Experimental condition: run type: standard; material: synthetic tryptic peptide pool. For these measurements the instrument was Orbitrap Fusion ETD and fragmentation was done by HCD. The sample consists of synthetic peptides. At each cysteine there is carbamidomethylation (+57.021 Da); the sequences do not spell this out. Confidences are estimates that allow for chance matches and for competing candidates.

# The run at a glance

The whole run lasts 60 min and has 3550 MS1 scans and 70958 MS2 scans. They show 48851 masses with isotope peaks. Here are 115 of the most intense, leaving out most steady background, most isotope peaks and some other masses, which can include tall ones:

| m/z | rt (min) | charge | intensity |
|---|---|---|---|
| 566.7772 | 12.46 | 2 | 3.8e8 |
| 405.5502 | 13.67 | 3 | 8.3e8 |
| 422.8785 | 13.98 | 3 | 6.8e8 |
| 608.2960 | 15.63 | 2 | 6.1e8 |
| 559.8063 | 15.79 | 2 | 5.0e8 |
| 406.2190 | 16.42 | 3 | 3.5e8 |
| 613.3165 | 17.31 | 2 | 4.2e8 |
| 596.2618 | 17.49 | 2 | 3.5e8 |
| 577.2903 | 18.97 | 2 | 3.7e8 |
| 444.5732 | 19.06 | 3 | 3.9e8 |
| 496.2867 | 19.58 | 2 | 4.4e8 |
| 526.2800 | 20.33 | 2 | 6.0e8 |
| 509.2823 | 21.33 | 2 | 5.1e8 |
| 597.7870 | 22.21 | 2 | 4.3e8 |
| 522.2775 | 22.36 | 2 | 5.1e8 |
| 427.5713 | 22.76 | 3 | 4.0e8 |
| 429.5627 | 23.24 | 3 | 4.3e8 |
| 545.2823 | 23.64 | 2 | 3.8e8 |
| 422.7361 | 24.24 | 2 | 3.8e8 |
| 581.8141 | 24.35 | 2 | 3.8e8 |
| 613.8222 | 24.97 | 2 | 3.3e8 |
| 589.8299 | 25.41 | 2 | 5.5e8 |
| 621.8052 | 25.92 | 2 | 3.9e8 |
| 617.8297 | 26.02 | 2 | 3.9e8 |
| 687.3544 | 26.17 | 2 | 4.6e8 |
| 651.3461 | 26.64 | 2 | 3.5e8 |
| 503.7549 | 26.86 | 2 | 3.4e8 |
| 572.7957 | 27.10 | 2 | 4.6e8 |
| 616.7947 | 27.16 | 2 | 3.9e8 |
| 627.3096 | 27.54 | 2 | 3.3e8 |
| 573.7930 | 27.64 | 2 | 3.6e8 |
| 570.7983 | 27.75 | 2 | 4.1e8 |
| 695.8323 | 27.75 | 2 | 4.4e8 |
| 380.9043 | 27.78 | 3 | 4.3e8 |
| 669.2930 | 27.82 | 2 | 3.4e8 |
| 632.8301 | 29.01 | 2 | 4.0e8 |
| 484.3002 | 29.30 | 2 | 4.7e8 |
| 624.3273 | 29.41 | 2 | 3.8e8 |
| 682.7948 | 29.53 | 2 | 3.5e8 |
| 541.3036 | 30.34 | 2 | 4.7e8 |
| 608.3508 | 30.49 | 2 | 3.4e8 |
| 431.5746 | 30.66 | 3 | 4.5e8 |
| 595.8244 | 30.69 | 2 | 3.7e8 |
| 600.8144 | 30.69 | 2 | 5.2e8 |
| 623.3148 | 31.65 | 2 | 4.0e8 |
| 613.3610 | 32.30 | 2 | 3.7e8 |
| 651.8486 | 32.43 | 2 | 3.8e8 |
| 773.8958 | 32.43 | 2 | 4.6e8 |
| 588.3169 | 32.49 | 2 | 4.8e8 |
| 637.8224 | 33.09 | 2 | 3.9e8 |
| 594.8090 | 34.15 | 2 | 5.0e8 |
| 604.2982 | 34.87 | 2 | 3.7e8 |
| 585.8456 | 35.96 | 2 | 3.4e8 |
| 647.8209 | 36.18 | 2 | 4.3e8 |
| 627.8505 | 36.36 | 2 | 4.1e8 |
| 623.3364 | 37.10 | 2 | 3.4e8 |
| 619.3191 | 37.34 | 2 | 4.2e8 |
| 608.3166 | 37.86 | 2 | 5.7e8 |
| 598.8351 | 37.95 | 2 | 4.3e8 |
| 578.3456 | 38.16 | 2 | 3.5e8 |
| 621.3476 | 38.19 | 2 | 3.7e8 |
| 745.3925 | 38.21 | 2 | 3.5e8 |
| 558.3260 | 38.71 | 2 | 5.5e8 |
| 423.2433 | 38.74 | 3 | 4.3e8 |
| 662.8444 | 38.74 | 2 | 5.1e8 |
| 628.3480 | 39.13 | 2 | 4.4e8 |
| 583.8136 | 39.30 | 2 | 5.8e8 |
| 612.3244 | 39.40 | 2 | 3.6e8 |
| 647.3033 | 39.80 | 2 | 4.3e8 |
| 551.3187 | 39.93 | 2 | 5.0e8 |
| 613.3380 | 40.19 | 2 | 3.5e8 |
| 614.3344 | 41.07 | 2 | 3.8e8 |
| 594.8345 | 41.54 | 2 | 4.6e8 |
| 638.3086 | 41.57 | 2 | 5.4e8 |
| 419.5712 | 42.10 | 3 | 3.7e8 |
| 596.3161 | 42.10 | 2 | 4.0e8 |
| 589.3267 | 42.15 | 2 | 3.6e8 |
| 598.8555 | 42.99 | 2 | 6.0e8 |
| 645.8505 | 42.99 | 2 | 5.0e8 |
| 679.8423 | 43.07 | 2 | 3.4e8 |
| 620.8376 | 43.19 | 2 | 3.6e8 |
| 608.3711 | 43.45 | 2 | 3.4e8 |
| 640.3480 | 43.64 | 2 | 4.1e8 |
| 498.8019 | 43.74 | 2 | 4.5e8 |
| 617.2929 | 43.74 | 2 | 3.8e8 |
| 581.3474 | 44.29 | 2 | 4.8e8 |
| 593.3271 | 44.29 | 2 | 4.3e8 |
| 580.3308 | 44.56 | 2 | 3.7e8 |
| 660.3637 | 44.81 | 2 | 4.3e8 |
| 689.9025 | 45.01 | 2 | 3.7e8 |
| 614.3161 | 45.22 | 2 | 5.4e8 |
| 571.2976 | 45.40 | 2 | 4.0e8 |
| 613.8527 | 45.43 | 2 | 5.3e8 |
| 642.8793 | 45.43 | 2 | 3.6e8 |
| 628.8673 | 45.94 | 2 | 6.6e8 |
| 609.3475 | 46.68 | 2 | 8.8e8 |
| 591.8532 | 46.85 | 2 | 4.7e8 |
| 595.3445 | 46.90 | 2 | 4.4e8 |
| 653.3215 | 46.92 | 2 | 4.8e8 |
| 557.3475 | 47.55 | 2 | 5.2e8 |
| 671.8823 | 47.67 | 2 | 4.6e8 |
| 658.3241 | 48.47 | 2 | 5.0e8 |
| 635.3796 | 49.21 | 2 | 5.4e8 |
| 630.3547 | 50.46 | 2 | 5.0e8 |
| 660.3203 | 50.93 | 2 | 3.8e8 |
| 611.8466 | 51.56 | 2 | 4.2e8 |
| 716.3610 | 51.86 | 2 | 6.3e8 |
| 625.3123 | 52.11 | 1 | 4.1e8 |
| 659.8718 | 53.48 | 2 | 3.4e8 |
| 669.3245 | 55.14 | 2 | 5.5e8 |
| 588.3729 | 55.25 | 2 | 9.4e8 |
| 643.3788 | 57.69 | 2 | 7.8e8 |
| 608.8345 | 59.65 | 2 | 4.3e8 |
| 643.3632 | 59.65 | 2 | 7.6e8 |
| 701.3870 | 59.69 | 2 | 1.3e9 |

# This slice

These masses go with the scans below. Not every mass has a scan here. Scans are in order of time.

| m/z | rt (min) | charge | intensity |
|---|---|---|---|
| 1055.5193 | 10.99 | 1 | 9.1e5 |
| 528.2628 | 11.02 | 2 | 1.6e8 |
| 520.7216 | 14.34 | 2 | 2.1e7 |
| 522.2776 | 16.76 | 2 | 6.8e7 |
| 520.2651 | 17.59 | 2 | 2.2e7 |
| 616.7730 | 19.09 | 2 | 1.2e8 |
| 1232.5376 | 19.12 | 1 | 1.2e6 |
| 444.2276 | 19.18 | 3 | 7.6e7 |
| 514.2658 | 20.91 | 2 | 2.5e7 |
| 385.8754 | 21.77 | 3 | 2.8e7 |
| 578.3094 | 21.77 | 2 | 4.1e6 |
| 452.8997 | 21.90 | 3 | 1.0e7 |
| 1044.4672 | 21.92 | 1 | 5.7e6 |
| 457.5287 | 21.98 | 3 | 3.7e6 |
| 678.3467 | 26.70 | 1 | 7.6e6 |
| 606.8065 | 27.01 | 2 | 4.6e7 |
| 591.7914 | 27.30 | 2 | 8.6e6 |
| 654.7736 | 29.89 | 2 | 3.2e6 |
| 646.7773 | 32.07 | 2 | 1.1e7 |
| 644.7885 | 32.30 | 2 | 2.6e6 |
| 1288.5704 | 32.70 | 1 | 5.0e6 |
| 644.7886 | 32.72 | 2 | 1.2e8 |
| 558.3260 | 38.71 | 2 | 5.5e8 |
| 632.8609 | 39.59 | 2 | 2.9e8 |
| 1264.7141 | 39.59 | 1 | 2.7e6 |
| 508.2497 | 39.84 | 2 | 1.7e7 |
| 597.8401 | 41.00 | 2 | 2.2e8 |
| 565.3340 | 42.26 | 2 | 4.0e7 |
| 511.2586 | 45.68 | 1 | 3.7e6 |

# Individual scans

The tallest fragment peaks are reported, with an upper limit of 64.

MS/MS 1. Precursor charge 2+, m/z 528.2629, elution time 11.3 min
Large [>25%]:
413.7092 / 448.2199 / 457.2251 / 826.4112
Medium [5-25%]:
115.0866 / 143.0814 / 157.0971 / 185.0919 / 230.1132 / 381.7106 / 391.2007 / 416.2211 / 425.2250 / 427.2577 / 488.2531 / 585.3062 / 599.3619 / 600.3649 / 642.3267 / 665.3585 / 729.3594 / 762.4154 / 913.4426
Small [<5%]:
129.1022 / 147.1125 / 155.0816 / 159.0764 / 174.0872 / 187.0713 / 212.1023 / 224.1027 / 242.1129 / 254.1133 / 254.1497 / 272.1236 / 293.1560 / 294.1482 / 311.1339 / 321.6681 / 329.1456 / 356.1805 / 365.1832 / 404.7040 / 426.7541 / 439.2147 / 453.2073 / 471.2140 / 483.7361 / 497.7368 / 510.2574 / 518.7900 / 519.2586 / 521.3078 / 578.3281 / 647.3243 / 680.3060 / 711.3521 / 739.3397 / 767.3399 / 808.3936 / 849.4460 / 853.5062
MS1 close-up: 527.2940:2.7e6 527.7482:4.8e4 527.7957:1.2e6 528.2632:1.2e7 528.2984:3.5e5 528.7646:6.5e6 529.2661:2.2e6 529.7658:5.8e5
Top candidate: AASPSGPPPM[+15.9949]K
Est. probability: 99%
Alternatives: none
Fragment matches: 115.0866: a2, 129.1022: y1-H2O, 143.0814: b2, 147.1125: y1, 155.0816: internal GP, 157.0971: internal SP-CO, 159.0764: internal AS, 185.0919: internal SP, 212.1023: b3-H2O, 224.1027: internal PSG-H2O, 230.1132: b3, 242.1129: internal PSG, 254.1133: internal SPS-H2O, 272.1236: internal SPS, 293.1560: y5^2, 294.1482: y2, 321.6681: y6^2, 329.1456: internal SPSG, 356.1805: y7-H2O^2, 365.1832: y7^2, 381.7106: y8-CH4SO^2, 391.2007: y3, 404.7040: y8-H2O^2, 413.7092: y8^2, 425.2250: y9-CH4SO^2, 448.2199: y9-H2O^2, 453.2073: b6-H2O, 457.2251: y9^2, 471.2140: b6, 483.7361: y10-H2O^2, 488.2531: y4, 519.2586: precursor-H2O^2, 521.3078: y5-CH4SO, 578.3281: y6-CH4SO, 585.3062: y5, 642.3267: y6, 665.3585: y7-CH4SO, 711.3521: y7-H2O, 729.3594: y7, 762.4154: y8-CH4SO, 808.3936: y8-H2O, 826.4112: y8, 849.4460: y9-CH4SO, 913.4426: y9

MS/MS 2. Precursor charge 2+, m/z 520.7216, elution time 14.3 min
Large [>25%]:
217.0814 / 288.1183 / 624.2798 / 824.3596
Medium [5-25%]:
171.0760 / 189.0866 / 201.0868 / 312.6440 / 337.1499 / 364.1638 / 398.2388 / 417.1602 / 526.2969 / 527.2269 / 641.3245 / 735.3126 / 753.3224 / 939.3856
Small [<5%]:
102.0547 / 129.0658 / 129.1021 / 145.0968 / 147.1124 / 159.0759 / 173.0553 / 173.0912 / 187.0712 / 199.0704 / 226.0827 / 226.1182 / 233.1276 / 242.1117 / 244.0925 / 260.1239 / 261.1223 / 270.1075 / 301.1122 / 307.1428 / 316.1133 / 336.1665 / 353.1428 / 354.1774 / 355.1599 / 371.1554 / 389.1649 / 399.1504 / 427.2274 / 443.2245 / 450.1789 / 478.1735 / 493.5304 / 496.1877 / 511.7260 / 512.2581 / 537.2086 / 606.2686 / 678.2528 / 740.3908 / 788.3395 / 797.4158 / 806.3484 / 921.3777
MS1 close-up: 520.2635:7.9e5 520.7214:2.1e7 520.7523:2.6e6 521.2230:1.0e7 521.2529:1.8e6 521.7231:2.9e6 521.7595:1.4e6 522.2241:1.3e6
Top candidate: TDAEPYGCK
Est. probability: 99%
Alternatives: none
Fragment matches: 102.0547: Imm-E, 129.1021: y1-H2O, 147.1124: y1, 159.0759: internal DA-CO, 173.0912: internal AE-CO, 187.0712: internal DA, 189.0866: a2, 199.0704: b2-H2O, 201.0868: internal AE, 217.0814: b2, 233.1276: internal PY-CO, 260.1239: a3, 261.1223: internal PY, 270.1075: b3-H2O, 288.1183: b3, 307.1428: y2, 312.6440: y5^2, 316.1133: internal DAE, 364.1638: y3, 389.1649: a4, 399.1504: b4-H2O, 417.1602: b4, 478.1735: internal PYGC, 527.2269: y4, 624.2798: y5, 735.3126: y6-H2O, 753.3224: y6, 806.3484: y7-H2O, 824.3596: y7, 921.3777: y8-H2O, 939.3856: y8

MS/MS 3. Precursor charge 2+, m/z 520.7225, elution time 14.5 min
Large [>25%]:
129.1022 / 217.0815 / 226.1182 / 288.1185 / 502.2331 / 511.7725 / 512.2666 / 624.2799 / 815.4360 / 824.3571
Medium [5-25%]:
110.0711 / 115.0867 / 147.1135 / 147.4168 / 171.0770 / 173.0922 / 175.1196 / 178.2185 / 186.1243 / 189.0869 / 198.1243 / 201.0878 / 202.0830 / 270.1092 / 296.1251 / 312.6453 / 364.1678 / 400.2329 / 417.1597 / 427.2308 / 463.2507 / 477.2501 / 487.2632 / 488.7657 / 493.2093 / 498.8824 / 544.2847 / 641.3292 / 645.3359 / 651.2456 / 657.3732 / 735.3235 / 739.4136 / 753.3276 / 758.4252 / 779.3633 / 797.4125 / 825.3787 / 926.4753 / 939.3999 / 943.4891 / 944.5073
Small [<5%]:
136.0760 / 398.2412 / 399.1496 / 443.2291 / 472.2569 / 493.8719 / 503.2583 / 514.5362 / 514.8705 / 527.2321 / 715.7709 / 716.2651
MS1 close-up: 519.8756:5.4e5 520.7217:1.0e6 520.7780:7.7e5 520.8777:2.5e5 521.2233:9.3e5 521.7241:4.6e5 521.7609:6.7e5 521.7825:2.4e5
The same precursor as scan 2 and at about the same time. The peaks in common include scan 2's y1, y3, y4, y5, y5^2, y6, y7 and y8.
Top candidate: TDAEPYGCK
Est. probability: 99%
Alternatives: none
Fragment matches: 129.1022: y1-H2O, 136.0760: Imm-Y, 147.1135: y1, 189.0869: a2, 217.0815: b2, 270.1092: b3-H2O, 288.1185: b3, 312.6453: y5^2, 364.1678: y3, 399.1496: b4-H2O, 417.1597: b4, 527.2321: y4, 624.2799: y5, 735.3235: y6-H2O, 753.3276: y6, 824.3571: y7, 939.3999: y8

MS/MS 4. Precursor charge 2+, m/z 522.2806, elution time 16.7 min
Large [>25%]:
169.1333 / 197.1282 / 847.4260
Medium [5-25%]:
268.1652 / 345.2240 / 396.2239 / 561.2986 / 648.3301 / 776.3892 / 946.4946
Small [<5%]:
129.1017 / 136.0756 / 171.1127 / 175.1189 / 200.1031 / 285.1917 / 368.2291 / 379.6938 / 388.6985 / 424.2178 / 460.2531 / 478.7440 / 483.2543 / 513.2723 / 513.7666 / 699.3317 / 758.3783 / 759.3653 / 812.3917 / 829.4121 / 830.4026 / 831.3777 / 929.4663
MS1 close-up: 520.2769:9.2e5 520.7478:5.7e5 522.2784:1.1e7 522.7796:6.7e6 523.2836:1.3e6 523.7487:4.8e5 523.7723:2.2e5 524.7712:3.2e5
Top candidate: PVAQSTDGIR
Est. probability: 90%
Alternatives: none
Fragment matches: 169.1333: a2, 171.1127: internal VA, 175.1189: y1, 197.1282: b2, 200.1031: internal AQ, 268.1652: b3, 345.2240: y3, 368.2291: a4, 379.6938: y7-H2O^2, 388.6985: y7^2, 396.2239: b4, 424.2178: y8^2, 460.2531: y4, 483.2543: b5, 513.2723: precursor-H2O^2, 513.7666: precursor-NH3^2, 561.2986: y5, 648.3301: y6, 699.3317: b7, 758.3783: y7-H2O, 759.3653: y7-NH3, 776.3892: y7, 829.4121: y8-H2O, 830.4026: y8-NH3, 847.4260: y8, 929.4663: y9-NH3, 946.4946: y9

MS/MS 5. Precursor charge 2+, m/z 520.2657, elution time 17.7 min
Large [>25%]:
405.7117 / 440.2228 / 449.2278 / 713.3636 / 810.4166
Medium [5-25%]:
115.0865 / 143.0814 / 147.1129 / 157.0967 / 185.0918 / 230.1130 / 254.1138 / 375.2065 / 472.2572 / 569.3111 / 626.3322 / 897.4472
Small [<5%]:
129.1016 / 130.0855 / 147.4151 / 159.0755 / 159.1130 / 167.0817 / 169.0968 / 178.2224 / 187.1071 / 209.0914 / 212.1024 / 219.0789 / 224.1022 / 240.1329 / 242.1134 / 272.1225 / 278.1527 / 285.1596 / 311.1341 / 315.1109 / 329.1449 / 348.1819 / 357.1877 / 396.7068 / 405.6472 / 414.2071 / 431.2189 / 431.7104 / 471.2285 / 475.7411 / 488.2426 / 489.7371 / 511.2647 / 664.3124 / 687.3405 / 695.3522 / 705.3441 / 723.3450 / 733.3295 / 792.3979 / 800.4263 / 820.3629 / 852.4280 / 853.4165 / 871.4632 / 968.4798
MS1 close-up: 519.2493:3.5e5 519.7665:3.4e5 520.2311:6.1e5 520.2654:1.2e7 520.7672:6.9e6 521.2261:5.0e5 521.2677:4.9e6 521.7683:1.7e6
Compared with scan 1, this peptide measures about 15.99 Da lighter. The peaks in common include that scan's b2, b3 and y1. Shifted by that mass, divided by the ion's charge: scan 1's y2 to 278.1527, y3 to 375.2065, y4 to 472.2572, y5 to 569.3111, y5^2 to 285.1596.
Top candidate: AASPSGPPPMK
Est. probability: 99%
Alternatives: none
Fragment matches: 115.0865: a2, 129.1016: y1-H2O, 130.0855: y1-NH3, 143.0814: b2, 147.1129: y1, 157.0967: internal SP-CO, 159.0755: internal AS, 167.0817: internal SP-H2O, 185.0918: internal SP, 212.1024: b3-H2O, 224.1022: internal PSG-H2O, 230.1130: b3, 242.1134: internal PSG, 254.1138: internal SPS-H2O, 272.1225: internal SPS, 278.1527: y2, 285.1596: y5^2, 329.1449: internal SPSG, 348.1819: y7-H2O^2, 357.1877: y7^2, 375.2065: y3, 396.7068: y8-H2O^2, 405.7117: y8^2, 440.2228: y9-H2O^2, 449.2278: y9^2, 472.2572: y4, 475.7411: y10-H2O^2, 511.2647: precursor-H2O^2, 569.3111: y5, 626.3322: y6, 695.3522: y7-H2O, 713.3636: y7, 810.4166: y8, 897.4472: y9, 968.4798: y10

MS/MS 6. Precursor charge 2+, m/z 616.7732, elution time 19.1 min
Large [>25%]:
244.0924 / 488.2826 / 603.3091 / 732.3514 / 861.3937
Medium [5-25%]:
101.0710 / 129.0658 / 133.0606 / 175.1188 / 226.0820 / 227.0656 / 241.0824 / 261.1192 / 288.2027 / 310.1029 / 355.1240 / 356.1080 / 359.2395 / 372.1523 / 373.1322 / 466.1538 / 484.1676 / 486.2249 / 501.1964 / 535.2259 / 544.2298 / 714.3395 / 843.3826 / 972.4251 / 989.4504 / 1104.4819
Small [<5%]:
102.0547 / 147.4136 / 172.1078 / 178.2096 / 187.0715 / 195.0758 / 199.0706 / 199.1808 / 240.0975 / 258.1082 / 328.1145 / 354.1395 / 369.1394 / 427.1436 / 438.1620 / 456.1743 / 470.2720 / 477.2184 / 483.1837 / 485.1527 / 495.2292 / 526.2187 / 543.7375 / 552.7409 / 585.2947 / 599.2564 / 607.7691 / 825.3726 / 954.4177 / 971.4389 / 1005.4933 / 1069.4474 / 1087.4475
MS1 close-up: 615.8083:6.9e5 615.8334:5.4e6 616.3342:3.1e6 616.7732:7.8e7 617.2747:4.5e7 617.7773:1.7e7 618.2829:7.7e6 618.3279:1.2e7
Top candidate: GADQEEDEALR
Est. probability: 99%
Alternatives: none
Fragment matches: 101.0710: a2, 102.0547: Imm-E, 129.0658: b2, 175.1188: y1, 187.0715: internal AD, 226.0820: b3-H2O, 240.0975: internal QE-H2O, 244.0924: b3, 258.1082: internal QE, 288.2027: y2, 354.1395: b4-H2O, 355.1240: b4-NH3, 359.2395: y3, 372.1523: b4, 373.1322: internal DQE, 470.2720: y4-H2O, 483.1837: b5-H2O, 484.1676: b5-NH3, 486.2249: y8-H2O^2, 488.2826: y4, 495.2292: y8^2, 501.1964: b5, 543.7375: y9-H2O^2, 544.2298: y9-NH3^2, 552.7409: y9^2, 585.2947: y5-H2O, 603.3091: y5, 607.7691: precursor-H2O^2, 714.3395: y6-H2O, 732.3514: y6, 843.3826: y7-H2O, 861.3937: y7, 971.4389: y8-H2O, 972.4251: y8-NH3, 989.4504: y8, 1087.4475: y9-NH3, 1104.4819: y9

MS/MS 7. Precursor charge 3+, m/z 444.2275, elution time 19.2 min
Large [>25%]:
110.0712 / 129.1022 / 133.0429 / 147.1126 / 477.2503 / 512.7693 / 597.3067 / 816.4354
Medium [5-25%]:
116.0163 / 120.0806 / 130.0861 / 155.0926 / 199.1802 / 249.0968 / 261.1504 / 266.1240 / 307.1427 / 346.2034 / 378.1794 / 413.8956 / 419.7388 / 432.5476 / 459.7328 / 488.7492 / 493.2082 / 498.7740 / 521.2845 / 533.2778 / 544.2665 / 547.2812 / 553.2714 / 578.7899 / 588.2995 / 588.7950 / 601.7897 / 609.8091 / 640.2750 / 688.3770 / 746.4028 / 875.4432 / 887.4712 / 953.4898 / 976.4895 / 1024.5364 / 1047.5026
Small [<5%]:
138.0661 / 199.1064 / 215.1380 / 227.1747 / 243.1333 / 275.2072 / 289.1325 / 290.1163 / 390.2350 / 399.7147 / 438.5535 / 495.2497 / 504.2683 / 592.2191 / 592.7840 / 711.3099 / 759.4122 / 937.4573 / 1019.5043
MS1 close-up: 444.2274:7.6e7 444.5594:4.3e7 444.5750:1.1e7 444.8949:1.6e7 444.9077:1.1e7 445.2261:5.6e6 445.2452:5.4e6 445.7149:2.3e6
Top candidate: HQVRVAFDACK
Est. probability: 99%
Alternatives: none
Fragment matches: 110.0712: Imm-H, 120.0806: Imm-F, 129.1022: y1-H2O, 130.0861: y1-NH3, 133.0429: Imm-C(cam), 147.1126: y1, 249.0968: b2-NH3, 261.1504: b4^2, 266.1240: b2, 289.1325: y2-H2O, 290.1163: y2-NH3, 307.1427: y2, 346.2034: b6^2, 378.1794: y3, 419.7388: b7^2, 438.5535: precursor-NH3^3, 477.2503: b8^2, 493.2082: y4, 504.2683: b4-NH3, 512.7693: b9^2, 533.2778: y9^2, 588.2995: y10-H2O^2, 588.7950: y10-NH3^2, 592.7840: b10^2, 597.3067: y10^2, 640.2750: y5, 711.3099: y6, 953.4898: b8, 1024.5364: b9

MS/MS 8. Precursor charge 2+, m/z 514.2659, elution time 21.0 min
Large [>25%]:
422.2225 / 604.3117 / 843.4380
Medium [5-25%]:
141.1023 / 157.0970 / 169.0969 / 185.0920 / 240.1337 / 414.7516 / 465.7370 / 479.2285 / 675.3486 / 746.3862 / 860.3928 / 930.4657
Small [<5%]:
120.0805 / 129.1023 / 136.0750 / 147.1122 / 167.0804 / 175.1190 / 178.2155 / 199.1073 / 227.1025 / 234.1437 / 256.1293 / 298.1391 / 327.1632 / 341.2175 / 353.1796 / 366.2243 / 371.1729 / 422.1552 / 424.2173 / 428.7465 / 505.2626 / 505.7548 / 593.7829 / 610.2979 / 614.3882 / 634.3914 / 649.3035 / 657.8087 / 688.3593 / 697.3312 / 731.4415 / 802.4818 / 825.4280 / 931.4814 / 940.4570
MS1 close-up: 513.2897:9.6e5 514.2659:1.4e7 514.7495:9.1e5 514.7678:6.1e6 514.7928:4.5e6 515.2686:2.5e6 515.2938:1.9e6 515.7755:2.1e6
Top candidate: PSPAAPCLSK
Est. probability: 99%
Alternatives: none
Fragment matches: 129.1023: y1-H2O, 141.1023: internal PA-CO, 147.1122: y1, 157.0970: a2, 167.0804: b2-H2O, 169.0969: internal PA, 185.0920: b2, 234.1437: y2, 240.1337: internal PAA, 256.1293: internal SPA, 327.1632: internal SPAA, 353.1796: b4, 371.1729: internal PCL, 422.2225: y8^2, 424.2173: b5, 465.7370: y9^2, 505.2626: precursor-H2O^2, 505.7548: precursor-NH3^2, 604.3117: y5, 610.2979: internal PAAPCL, 675.3486: y6, 746.3862: y7, 825.4280: y8-H2O, 843.4380: y8, 930.4657: y9, 931.4814: y9 M+1

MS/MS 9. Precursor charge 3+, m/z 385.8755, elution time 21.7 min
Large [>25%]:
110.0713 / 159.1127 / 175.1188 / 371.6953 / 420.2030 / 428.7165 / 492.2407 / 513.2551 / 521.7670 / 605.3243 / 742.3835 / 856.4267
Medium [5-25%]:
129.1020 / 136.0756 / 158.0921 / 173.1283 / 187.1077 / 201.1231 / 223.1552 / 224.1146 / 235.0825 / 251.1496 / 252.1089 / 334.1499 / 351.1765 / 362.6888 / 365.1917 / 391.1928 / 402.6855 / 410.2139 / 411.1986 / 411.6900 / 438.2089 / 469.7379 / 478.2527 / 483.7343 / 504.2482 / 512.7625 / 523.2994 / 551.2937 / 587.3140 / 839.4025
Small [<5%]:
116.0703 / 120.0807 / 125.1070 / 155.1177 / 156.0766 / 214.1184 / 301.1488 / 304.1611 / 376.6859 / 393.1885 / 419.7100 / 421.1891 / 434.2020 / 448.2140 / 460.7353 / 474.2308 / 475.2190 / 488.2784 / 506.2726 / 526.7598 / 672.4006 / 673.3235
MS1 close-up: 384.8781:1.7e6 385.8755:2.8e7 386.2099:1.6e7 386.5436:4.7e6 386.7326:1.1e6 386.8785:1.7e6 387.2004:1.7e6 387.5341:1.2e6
Top candidate: LSVNHLTSER
Est. probability: 99%
Alternatives: none
Fragment matches: 110.0713: Imm-H, 158.0921: y1-NH3, 159.1127: internal SV-CO, 173.1283: a2, 175.1188: y1, 187.1077: internal SV, 201.1231: b2, 214.1184: internal VN, 223.1552: internal HL-CO, 224.1146: internal NH-CO, 251.1496: internal HL, 252.1089: internal NH, 301.1488: internal SVN, 304.1611: y2, 351.1765: internal VNH, 362.6888: y6-H2O^2, 365.1917: internal NHL, 371.6953: y6^2, 391.1928: y3, 419.7100: y7-H2O^2, 420.2030: y7-NH3^2, 428.7165: y7^2, 438.2089: internal SVNH, 469.7379: y8-NH3^2, 474.2308: y4-H2O, 475.2190: y4-NH3, 478.2527: y8^2, 492.2407: y4, 512.7625: y9-H2O^2, 513.2551: y9-NH3^2, 521.7670: y9^2, 523.2994: a5, 551.2937: b5, 587.3140: y5-H2O, 605.3243: y5, 742.3835: y6, 839.4025: y7-NH3, 856.4267: y7

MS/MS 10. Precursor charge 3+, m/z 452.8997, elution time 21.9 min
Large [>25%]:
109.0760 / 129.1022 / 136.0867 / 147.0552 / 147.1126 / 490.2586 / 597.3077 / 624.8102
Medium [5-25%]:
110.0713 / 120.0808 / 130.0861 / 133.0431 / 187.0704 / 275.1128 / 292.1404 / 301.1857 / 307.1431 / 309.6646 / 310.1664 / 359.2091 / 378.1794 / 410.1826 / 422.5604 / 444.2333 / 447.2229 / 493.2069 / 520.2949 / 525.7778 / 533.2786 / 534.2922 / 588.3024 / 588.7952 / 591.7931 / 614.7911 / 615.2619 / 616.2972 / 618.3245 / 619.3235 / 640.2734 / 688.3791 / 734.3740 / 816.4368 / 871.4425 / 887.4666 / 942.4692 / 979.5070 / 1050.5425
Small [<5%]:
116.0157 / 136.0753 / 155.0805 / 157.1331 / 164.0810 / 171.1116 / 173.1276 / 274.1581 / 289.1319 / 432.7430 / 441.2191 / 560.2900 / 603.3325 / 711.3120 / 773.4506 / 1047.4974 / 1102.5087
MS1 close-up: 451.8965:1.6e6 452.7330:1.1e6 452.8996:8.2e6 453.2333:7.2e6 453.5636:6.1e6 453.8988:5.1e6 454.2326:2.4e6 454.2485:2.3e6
Against scan 7, this peptide measures about 26.02 Da heavier. Recurring here: scan 7's y1, y2, y3, y4, y5, y6, y9^2 and y10^2. Moved by the same mass, divided by the ion's charge: scan 7's b2 to 292.1404, b4^2 to 274.1581, b6^2 to 359.2091, b7^2 to 432.7430, b8 to 979.5070.
Top candidate: [+26.0157]-HQVRVAFDACK
Est. probability: 80%
Alternatives: none
Fragment matches: 110.0713: Imm-H, 120.0808: Imm-F, 129.1022: y1-H2O, 130.0861: y1-NH3, 133.0431: Imm-C(cam), 136.0867: a1, 147.1126: y1, 164.0810: b1, 171.1116: internal VA, 187.0704: internal DA, 274.1581: b4^2, 275.1128: b2-NH3, 289.1319: y2-H2O, 292.1404: b2, 307.1431: y2, 359.2091: b6^2, 378.1794: y3, 432.7430: b7^2, 447.2229: precursor-NH3^3, 490.2586: b8^2, 493.2069: y4, 525.7778: b9^2, 533.2786: y9^2, 588.3024: y10-H2O^2, 588.7952: y10-NH3^2, 597.3077: y10^2, 640.2734: y5, 711.3120: y6, 979.5070: b8, 1050.5425: b9

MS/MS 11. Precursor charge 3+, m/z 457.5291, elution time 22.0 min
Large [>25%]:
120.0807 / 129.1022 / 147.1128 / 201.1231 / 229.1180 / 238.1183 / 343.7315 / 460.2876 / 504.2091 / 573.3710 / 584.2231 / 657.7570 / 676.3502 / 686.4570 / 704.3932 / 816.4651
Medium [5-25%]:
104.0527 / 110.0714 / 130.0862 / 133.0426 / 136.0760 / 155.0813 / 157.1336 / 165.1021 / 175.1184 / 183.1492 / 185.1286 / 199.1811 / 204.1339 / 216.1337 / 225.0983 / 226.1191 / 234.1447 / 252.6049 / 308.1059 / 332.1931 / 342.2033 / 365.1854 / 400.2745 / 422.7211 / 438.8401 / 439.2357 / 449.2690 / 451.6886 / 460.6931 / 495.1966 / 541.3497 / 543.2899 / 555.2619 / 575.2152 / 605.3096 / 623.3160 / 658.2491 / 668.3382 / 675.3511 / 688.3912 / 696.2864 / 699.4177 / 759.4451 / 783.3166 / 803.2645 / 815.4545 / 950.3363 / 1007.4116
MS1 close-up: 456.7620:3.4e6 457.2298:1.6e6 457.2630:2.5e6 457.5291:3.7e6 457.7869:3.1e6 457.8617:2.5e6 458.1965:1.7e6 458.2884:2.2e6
Top candidate: EKPFECSECGK
Est. probability: 45%
Alternatives: EKGHQCHECGK with an M+1 precursor [10%]
Fragment matches for the leading candidate: 120.0807: Imm-F, 129.1022: y1-H2O, 130.0862: y1-NH3, 133.0426: Imm-C(cam), 147.1128: y1, 204.1339: y2, 504.2091: b8^2, 575.2152: b9-H2O^2, 584.2231: b9^2, 1007.4116: b8

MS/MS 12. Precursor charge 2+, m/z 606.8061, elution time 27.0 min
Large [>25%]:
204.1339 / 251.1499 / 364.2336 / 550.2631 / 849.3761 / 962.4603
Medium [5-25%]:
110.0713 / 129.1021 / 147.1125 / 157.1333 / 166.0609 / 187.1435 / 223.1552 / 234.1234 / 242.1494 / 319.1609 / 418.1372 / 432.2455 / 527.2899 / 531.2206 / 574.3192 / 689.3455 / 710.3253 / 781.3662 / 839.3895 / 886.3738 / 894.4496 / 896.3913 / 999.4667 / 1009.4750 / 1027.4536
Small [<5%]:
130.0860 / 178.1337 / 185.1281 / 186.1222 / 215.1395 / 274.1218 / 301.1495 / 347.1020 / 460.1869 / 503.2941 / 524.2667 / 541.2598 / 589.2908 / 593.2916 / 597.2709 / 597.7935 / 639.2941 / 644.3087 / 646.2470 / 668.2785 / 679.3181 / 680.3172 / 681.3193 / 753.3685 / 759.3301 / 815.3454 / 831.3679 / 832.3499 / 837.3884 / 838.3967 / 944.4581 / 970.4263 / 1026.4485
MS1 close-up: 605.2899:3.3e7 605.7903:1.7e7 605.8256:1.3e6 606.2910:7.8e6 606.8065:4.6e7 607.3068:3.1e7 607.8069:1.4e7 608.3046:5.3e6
Top candidate: no confident match

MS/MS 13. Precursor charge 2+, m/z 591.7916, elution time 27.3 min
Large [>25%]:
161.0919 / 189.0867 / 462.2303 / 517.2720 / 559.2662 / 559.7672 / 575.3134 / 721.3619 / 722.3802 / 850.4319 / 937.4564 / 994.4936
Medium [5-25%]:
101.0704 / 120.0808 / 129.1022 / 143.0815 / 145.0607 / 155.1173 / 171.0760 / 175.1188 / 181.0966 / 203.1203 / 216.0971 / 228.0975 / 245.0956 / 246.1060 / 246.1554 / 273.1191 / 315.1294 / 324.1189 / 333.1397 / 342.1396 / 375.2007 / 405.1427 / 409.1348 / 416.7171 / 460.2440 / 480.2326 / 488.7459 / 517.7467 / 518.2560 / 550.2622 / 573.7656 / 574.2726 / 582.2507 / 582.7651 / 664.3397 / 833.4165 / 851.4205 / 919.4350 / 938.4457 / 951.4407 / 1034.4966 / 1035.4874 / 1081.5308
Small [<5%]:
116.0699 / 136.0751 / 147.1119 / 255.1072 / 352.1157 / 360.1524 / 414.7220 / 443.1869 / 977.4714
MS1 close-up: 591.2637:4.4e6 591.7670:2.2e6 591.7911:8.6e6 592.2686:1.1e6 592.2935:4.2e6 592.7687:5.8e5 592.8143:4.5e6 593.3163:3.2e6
Top candidate: TSGSQFLSEAR
Est. probability: 99%
Alternatives: none
Fragment matches: 101.0704: Imm-Q, 120.0808: Imm-F, 145.0607: internal SG, 161.0919: a2, 171.0760: b2-H2O, 175.1188: y1, 189.0867: b2, 216.0971: internal SQ, 228.0975: b3-H2O, 246.1060: b3, 246.1554: y2, 255.1072: internal GSQ-H2O, 273.1191: internal GSQ, 315.1294: b4-H2O, 333.1397: b4, 360.1524: internal SGSQ, 375.2007: y3, 416.7171: y7-H2O^2, 443.1869: b5-H2O, 462.2303: y4, 488.7459: y9-H2O^2, 575.3134: y5, 722.3802: y6, 833.4165: y7-NH3, 850.4319: y7, 977.4714: y9-NH3, 994.4936: y9, 1081.5308: y10

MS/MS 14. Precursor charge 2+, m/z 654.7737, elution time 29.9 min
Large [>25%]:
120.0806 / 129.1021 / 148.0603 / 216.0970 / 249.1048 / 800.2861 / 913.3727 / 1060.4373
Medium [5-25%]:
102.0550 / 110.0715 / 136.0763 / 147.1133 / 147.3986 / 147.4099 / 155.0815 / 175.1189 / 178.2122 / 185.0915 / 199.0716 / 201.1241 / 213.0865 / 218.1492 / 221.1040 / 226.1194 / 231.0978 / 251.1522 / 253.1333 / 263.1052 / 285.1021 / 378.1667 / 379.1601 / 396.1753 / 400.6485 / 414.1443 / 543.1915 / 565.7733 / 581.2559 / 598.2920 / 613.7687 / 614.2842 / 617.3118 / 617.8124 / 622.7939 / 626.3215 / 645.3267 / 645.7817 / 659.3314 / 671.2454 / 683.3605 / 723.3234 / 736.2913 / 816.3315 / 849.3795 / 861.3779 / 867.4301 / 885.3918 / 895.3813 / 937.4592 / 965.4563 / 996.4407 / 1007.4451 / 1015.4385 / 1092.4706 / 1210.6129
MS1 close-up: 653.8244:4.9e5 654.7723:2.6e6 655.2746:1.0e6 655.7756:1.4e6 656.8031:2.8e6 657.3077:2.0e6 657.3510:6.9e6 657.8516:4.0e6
Top candidate: M[+15.9949]HEEQELFTE
Est. probability: 98%
Alternatives: none
Fragment matches: 102.0550: Imm-E, 110.0715: Imm-H, 120.0806: Imm-F, 148.0603: y1, 221.1040: b2-CH4SO, 231.0978: y2-H2O, 249.1048: y2, 285.1021: b2, 378.1667: y3-H2O, 396.1753: y3, 400.6485: b6^2, 414.1443: b3, 543.1915: b4, 581.2559: b9^2, 671.2454: b5, 736.2913: b6-CH4SO, 800.2861: b6, 849.3795: b7-CH4SO, 913.3727: b7, 996.4407: b8-CH4SO, 1060.4373: b8

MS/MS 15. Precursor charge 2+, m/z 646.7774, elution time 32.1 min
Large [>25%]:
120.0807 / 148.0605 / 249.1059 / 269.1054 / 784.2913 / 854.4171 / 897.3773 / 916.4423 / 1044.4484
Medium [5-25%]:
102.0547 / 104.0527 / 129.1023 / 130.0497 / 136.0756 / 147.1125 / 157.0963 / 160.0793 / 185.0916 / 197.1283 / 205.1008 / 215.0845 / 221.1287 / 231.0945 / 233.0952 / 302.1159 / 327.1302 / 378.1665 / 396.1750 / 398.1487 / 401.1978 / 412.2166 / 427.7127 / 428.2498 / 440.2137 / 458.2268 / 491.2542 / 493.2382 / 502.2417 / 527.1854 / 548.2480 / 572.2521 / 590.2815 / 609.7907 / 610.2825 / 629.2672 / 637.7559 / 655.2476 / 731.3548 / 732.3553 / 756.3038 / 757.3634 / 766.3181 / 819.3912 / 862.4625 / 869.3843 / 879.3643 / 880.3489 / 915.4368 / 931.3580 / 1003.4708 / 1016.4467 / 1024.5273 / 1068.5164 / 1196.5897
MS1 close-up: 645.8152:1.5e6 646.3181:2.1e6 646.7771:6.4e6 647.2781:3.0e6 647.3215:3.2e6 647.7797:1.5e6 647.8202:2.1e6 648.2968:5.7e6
Against scan 14, this peptide measures about 15.99 Da lighter. Recurring here: that scan's y1, y2 and y3. Moved by the same mass: that scan's b2 to 269.1054, b3 to 398.1487, b4 to 527.1854, b5 to 655.2476, b6 to 784.2913.
Top candidate: MHEEQELFTE
Est. probability: 99%
Alternatives: none
Fragment matches: 102.0547: Imm-E, 104.0527: Imm-M, 120.0807: Imm-F, 130.0497: y1-H2O, 148.0605: y1, 231.0945: y2-H2O, 249.1059: y2, 269.1054: b2, 378.1665: y3-H2O, 396.1750: y3, 398.1487: b3, 491.2542: y4-H2O, 527.1854: b4, 572.2521: y9-H2O^2, 655.2476: b5, 756.3038: a6, 784.2913: b6, 869.3843: a7, 879.3643: b7-H2O, 880.3489: b7-NH3, 897.3773: b7, 1016.4467: a8, 1044.4484: b8

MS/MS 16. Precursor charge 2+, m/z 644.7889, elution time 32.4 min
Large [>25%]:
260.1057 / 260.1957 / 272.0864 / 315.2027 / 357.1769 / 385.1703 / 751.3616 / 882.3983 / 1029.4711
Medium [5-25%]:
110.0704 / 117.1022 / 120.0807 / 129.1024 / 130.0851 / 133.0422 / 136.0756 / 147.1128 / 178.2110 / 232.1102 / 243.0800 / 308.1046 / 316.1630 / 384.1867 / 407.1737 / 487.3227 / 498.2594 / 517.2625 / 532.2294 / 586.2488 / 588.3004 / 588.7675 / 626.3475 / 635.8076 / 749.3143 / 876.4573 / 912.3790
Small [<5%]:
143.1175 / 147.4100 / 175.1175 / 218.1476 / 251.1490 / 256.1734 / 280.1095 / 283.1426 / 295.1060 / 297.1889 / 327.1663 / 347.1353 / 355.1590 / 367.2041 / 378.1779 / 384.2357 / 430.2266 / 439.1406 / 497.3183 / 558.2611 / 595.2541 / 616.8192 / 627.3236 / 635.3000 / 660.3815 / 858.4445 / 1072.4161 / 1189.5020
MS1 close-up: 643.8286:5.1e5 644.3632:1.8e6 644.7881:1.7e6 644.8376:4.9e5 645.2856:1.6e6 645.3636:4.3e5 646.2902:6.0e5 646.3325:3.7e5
Top candidate: VCFMYASDPAK
Est. probability: 99%
Alternatives: none
Fragment matches: 120.0807: Imm-F, 129.1024: y1-H2O, 130.0851: y1-NH3, 133.0422: Imm-C(cam), 136.0756: Imm-Y, 147.1128: y1, 218.1476: y2, 232.1102: a2, 260.1057: b2, 280.1095: internal CF-CO, 295.1060: internal MY, 297.1889: y3-H2O, 308.1046: internal CF, 315.2027: y3, 407.1737: b3, 430.2266: y4, 439.1406: internal CFM, 517.2625: y5, 586.2488: y10-H2O^2, 588.3004: y6, 595.2541: y10^2, 751.3616: y7, 882.3983: y8, 1029.4711: y9, 1189.5020: y10

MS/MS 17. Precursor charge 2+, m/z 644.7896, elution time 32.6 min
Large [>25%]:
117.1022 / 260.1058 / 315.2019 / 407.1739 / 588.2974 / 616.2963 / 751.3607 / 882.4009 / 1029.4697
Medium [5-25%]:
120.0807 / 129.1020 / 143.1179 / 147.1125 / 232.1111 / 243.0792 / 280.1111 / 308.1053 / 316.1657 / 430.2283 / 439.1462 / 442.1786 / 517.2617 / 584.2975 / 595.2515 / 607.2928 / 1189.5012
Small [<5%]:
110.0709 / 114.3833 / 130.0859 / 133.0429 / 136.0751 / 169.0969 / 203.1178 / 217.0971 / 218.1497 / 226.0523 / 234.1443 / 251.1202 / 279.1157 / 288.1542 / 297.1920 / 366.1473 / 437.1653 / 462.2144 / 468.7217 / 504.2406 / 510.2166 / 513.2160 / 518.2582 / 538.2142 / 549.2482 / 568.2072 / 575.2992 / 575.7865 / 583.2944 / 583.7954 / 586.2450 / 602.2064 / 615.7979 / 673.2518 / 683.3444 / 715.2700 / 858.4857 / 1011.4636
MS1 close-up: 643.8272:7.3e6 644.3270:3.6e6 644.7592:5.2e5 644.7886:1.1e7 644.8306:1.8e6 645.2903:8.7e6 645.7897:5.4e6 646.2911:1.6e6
Same precursor as scan 16 and at about the same time. Recurring here: that scan's y4, y5, y6, y7, y8, y9, y10 and y10^2.
Top candidate: VCFMYASDPAK
Est. probability: 99%
Alternatives: none
Fragment matches: 120.0807: Imm-F, 129.1020: y1-H2O, 130.0859: y1-NH3, 133.0429: Imm-C(cam), 136.0751: Imm-Y, 147.1125: y1, 169.0969: internal PA, 218.1497: y2, 232.1111: a2, 251.1202: internal FM-CO, 260.1058: b2, 279.1157: internal FM, 280.1111: internal CF-CO, 297.1920: y3-H2O, 308.1053: internal CF, 315.2019: y3, 366.1473: internal MYA, 407.1739: b3, 430.2283: y4, 437.1653: internal YASD, 439.1462: internal CFM, 442.1786: internal FMY, 510.2166: a4, 513.2160: internal FMYA, 517.2617: y5, 518.2582: y5 M+1, 538.2142: b4, 586.2450: y10-H2O^2, 588.2974: y6, 595.2515: y10^2, 602.2064: internal CFMY, 751.3607: y7, 882.4009: y8, 1011.4636: y9-H2O, 1029.4697: y9, 1189.5012: y10

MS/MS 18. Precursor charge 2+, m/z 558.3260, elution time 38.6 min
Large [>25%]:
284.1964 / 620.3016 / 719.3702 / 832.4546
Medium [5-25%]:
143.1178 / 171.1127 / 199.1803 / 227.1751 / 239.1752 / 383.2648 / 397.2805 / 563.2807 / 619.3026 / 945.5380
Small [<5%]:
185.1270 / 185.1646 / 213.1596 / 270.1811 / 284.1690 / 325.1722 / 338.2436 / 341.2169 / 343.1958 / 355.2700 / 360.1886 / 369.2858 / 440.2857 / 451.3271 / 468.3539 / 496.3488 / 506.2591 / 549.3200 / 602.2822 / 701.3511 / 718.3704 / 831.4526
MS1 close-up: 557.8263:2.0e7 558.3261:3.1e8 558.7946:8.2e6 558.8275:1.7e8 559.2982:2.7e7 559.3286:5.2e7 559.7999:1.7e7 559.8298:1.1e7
Top candidate: none found

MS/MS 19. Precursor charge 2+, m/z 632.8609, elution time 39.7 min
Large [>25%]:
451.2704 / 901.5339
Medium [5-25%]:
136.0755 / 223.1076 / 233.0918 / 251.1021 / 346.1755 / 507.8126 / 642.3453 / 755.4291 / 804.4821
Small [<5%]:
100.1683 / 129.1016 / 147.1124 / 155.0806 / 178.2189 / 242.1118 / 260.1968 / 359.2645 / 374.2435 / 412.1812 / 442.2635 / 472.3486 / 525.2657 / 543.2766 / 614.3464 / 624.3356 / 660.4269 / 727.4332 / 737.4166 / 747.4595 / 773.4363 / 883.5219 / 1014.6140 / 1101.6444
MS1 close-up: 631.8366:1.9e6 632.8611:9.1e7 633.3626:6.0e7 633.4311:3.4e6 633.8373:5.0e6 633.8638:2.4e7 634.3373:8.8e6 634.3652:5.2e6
Top candidate: YSLPGSSTLVLK
Est. probability: 99%
Alternatives: none
Fragment matches: 129.1016: y1-H2O, 136.0755: Imm-Y, 147.1124: y1, 155.0806: internal PG, 223.1076: a2, 233.0918: b2-H2O, 242.1118: internal PGS, 251.1021: b2, 260.1968: y2, 346.1755: b3-H2O, 359.2645: y3, 442.2635: y9-H2O^2, 451.2704: y9^2, 472.3486: y4, 507.8126: y10^2, 543.2766: internal PGSSTL, 660.4269: y6, 747.4595: y7, 804.4821: y8, 883.5219: y9-H2O, 901.5339: y9, 1014.6140: y10, 1101.6444: y11

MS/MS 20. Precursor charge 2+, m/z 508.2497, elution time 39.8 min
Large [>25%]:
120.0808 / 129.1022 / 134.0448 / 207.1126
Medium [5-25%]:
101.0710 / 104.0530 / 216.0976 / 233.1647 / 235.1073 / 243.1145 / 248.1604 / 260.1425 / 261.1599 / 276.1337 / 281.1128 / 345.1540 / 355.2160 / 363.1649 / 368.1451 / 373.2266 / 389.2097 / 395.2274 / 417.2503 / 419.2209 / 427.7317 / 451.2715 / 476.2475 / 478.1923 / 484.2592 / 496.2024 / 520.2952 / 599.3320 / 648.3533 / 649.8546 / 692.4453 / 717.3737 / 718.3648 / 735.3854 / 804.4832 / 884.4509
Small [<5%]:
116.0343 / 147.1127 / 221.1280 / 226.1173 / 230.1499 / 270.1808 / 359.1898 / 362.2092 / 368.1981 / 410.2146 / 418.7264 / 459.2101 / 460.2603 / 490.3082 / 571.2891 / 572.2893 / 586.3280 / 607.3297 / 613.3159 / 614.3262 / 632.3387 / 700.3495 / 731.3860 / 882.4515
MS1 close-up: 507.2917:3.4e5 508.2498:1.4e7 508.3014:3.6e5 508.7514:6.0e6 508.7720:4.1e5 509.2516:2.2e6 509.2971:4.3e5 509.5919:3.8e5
Top candidate: MKIFQSFD
Est. probability: 99%
Alternatives: none
Fragment matches: 101.0710: Imm-Q, 104.0530: Imm-M, 116.0343: y1-H2O, 120.0808: Imm-F, 134.0448: y1, 207.1126: internal SF-CO, 216.0976: internal QS, 233.1647: internal IF-CO, 235.1073: internal SF, 243.1145: b2-NH3, 260.1425: b2, 261.1599: internal IF, 276.1337: internal FQ, 281.1128: y2, 345.1540: internal FQS-H2O, 355.2160: b3-H2O, 359.1898: b6-H2O^2, 363.1649: internal FQS, 368.1451: y3, 368.1981: b6^2, 373.2266: b3, 476.2475: internal IFQS, 478.1923: y4-H2O, 496.2024: y4, 520.2952: b4, 648.3533: b5, 717.3737: b6-H2O, 718.3648: b6-NH3, 735.3854: b6, 882.4515: b7, 884.4509: y7

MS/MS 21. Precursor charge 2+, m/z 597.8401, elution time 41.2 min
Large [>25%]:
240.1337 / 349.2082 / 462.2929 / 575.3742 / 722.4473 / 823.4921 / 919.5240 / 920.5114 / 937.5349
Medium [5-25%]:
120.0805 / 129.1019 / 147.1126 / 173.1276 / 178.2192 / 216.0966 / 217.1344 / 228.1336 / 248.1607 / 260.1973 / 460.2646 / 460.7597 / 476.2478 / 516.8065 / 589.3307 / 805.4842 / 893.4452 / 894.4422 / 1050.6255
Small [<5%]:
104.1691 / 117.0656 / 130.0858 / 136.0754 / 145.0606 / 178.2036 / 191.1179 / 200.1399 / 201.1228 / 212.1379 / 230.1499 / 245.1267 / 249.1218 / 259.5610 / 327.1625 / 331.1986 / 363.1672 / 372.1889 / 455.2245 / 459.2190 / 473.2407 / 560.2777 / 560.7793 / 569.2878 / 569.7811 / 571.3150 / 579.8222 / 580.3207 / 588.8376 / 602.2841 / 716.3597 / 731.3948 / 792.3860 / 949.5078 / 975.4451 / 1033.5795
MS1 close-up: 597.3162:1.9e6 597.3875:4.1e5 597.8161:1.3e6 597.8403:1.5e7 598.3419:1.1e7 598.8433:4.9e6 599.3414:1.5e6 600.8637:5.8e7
Top candidate: GSINTFLLTTK
Est. probability: 99%
Alternatives: none
Fragment matches: 117.0656: a2, 120.0805: Imm-F, 129.1019: y1-H2O, 130.0858: y1-NH3, 145.0606: b2, 147.1126: y1, 173.1276: internal SI-CO, 200.1399: internal IN-CO, 201.1228: internal SI, 216.0966: internal NT, 228.1336: internal IN, 230.1499: a3, 240.1337: b3-H2O, 248.1607: y2, 249.1218: internal TF, 331.1986: y3-H2O, 349.2082: y3, 363.1672: internal NTF, 372.1889: b4, 455.2245: b5-H2O, 460.2646: y8-H2O^2, 460.7597: y8-NH3^2, 462.2929: y4, 473.2407: b5, 476.2478: internal INTF, 516.8065: y9-H2O^2, 575.3742: y5, 588.8376: precursor-H2O^2, 589.3307: precursor-NH3^2, 716.3597: b7-NH3, 722.4473: y6, 805.4842: y7-H2O, 823.4921: y7, 919.5240: y8-H2O, 920.5114: y8-NH3, 937.5349: y8, 1050.6255: y9

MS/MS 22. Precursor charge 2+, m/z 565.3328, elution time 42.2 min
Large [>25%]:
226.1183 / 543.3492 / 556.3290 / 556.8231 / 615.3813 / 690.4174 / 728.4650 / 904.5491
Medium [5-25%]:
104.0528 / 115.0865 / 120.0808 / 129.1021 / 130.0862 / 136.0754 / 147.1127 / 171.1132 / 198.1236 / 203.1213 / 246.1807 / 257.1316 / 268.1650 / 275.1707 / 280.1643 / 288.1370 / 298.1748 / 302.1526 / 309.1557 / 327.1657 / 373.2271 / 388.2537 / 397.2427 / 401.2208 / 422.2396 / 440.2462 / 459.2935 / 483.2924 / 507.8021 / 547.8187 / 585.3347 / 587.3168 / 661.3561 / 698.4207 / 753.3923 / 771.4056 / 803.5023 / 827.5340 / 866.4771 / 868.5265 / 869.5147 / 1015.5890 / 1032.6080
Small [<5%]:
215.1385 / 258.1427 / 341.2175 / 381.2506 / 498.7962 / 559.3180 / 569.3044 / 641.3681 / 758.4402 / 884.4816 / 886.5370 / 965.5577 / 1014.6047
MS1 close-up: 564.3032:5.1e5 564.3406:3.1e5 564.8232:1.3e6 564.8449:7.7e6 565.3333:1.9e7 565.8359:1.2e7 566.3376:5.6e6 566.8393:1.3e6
Top candidate: PQTLFPSIVK
Est. probability: 99%
Alternatives: none
Fragment matches: 120.0808: Imm-F, 129.1021: y1-H2O, 130.0862: y1-NH3, 147.1127: y1, 198.1236: a2, 215.1385: internal TL, 226.1183: b2, 246.1807: y2, 280.1643: internal PSI-H2O, 298.1748: internal PSI, 309.1557: b3-H2O, 327.1657: b3, 397.2427: internal PSIV, 422.2396: b4-H2O, 440.2462: b4, 507.8021: y9-H2O^2, 543.3492: y5, 556.3290: precursor-H2O^2, 556.8231: precursor-NH3^2, 559.3180: a5, 569.3044: b5-H2O, 587.3168: b5, 690.4174: y6, 753.3923: b7-H2O, 771.4056: b7, 803.5023: y7, 866.4771: b8-H2O, 884.4816: b8, 886.5370: y8-H2O, 904.5491: y8, 1014.6047: y9-H2O, 1015.5890: y9-NH3, 1032.6080: y9

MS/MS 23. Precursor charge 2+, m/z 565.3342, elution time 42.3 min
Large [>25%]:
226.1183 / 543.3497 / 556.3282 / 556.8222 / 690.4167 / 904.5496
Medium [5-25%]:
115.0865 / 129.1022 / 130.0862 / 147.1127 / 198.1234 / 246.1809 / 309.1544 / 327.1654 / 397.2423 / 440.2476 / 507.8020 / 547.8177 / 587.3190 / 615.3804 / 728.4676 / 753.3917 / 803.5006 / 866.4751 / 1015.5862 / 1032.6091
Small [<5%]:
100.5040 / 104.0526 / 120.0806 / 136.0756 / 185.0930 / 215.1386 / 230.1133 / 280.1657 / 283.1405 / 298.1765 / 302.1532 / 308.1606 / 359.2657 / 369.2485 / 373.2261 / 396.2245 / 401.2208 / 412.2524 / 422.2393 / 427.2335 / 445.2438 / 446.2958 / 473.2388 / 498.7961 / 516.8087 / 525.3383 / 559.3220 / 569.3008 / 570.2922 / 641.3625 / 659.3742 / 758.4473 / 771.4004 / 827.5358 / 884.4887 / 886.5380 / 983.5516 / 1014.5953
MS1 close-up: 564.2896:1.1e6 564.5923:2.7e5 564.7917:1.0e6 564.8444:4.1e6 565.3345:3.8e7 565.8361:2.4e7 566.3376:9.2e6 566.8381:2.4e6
The same precursor as scan 22 and at about the same time. Shared peaks include that scan's b8, y1, y2, y5, y6, y7, y8 and y9.
Top candidate: PQTLFPSIVK
Est. probability: 99%
Alternatives: none
Fragment matches: 120.0806: Imm-F, 129.1022: y1-H2O, 130.0862: y1-NH3, 147.1127: y1, 185.0930: internal PS, 198.1234: a2, 215.1386: internal TL, 226.1183: b2, 230.1133: internal QT, 246.1809: y2, 280.1657: internal PSI-H2O, 298.1765: internal PSI, 309.1544: b3-H2O, 327.1654: b3, 359.2657: y3, 397.2423: internal PSIV, 412.2524: a4, 422.2393: b4-H2O, 440.2476: b4, 445.2438: internal LFPS, 446.2958: y4, 507.8020: y9-H2O^2, 516.8087: y9^2, 525.3383: y5-H2O, 543.3497: y5, 556.3282: precursor-H2O^2, 556.8222: precursor-NH3^2, 559.3220: a5, 569.3008: b5-H2O, 570.2922: b5-NH3, 587.3190: b5, 690.4167: y6, 753.3917: b7-H2O, 771.4004: b7, 803.5006: y7, 866.4751: b8-H2O, 884.4887: b8, 886.5380: y8-H2O, 904.5496: y8, 983.5516: b9, 1014.5953: y9-H2O, 1015.5862: y9-NH3, 1032.6091: y9

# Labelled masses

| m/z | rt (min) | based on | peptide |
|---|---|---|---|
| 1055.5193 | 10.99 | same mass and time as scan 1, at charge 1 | AASPSGPPPM[+15.9949]K |
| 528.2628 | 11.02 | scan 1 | AASPSGPPPM[+15.9949]K |
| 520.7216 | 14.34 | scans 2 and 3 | TDAEPYGCK |
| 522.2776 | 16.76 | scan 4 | PVAQSTDGIR |
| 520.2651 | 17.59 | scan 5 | AASPSGPPPMK |
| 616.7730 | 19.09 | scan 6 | GADQEEDEALR |
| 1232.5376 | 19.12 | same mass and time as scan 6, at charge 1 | GADQEEDEALR |
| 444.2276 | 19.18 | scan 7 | HQVRVAFDACK |
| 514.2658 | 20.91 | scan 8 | PSPAAPCLSK |
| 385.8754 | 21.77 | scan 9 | LSVNHLTSER |
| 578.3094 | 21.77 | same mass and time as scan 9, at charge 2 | LSVNHLTSER |
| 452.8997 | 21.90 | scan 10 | [+26.0157]-HQVRVAFDACK (uncertain) |
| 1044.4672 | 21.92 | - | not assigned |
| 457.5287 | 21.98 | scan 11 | EKPFECSECGK (only a guess) |
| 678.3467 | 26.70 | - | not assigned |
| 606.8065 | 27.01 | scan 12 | not assigned |
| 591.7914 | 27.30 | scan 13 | TSGSQFLSEAR |
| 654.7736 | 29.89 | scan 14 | M[+15.9949]HEEQELFTE |
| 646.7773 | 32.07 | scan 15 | MHEEQELFTE |
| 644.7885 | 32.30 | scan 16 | VCFMYASDPAK |
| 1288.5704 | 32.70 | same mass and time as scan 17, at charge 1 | VCFMYASDPAK |
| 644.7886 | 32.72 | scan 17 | VCFMYASDPAK |
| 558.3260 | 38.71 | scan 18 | not assigned |
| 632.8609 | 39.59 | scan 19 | YSLPGSSTLVLK |
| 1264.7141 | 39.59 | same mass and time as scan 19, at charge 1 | YSLPGSSTLVLK |
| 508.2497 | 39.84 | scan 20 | MKIFQSFD |
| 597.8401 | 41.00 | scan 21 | GSINTFLLTTK |
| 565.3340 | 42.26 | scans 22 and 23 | PQTLFPSIVK |
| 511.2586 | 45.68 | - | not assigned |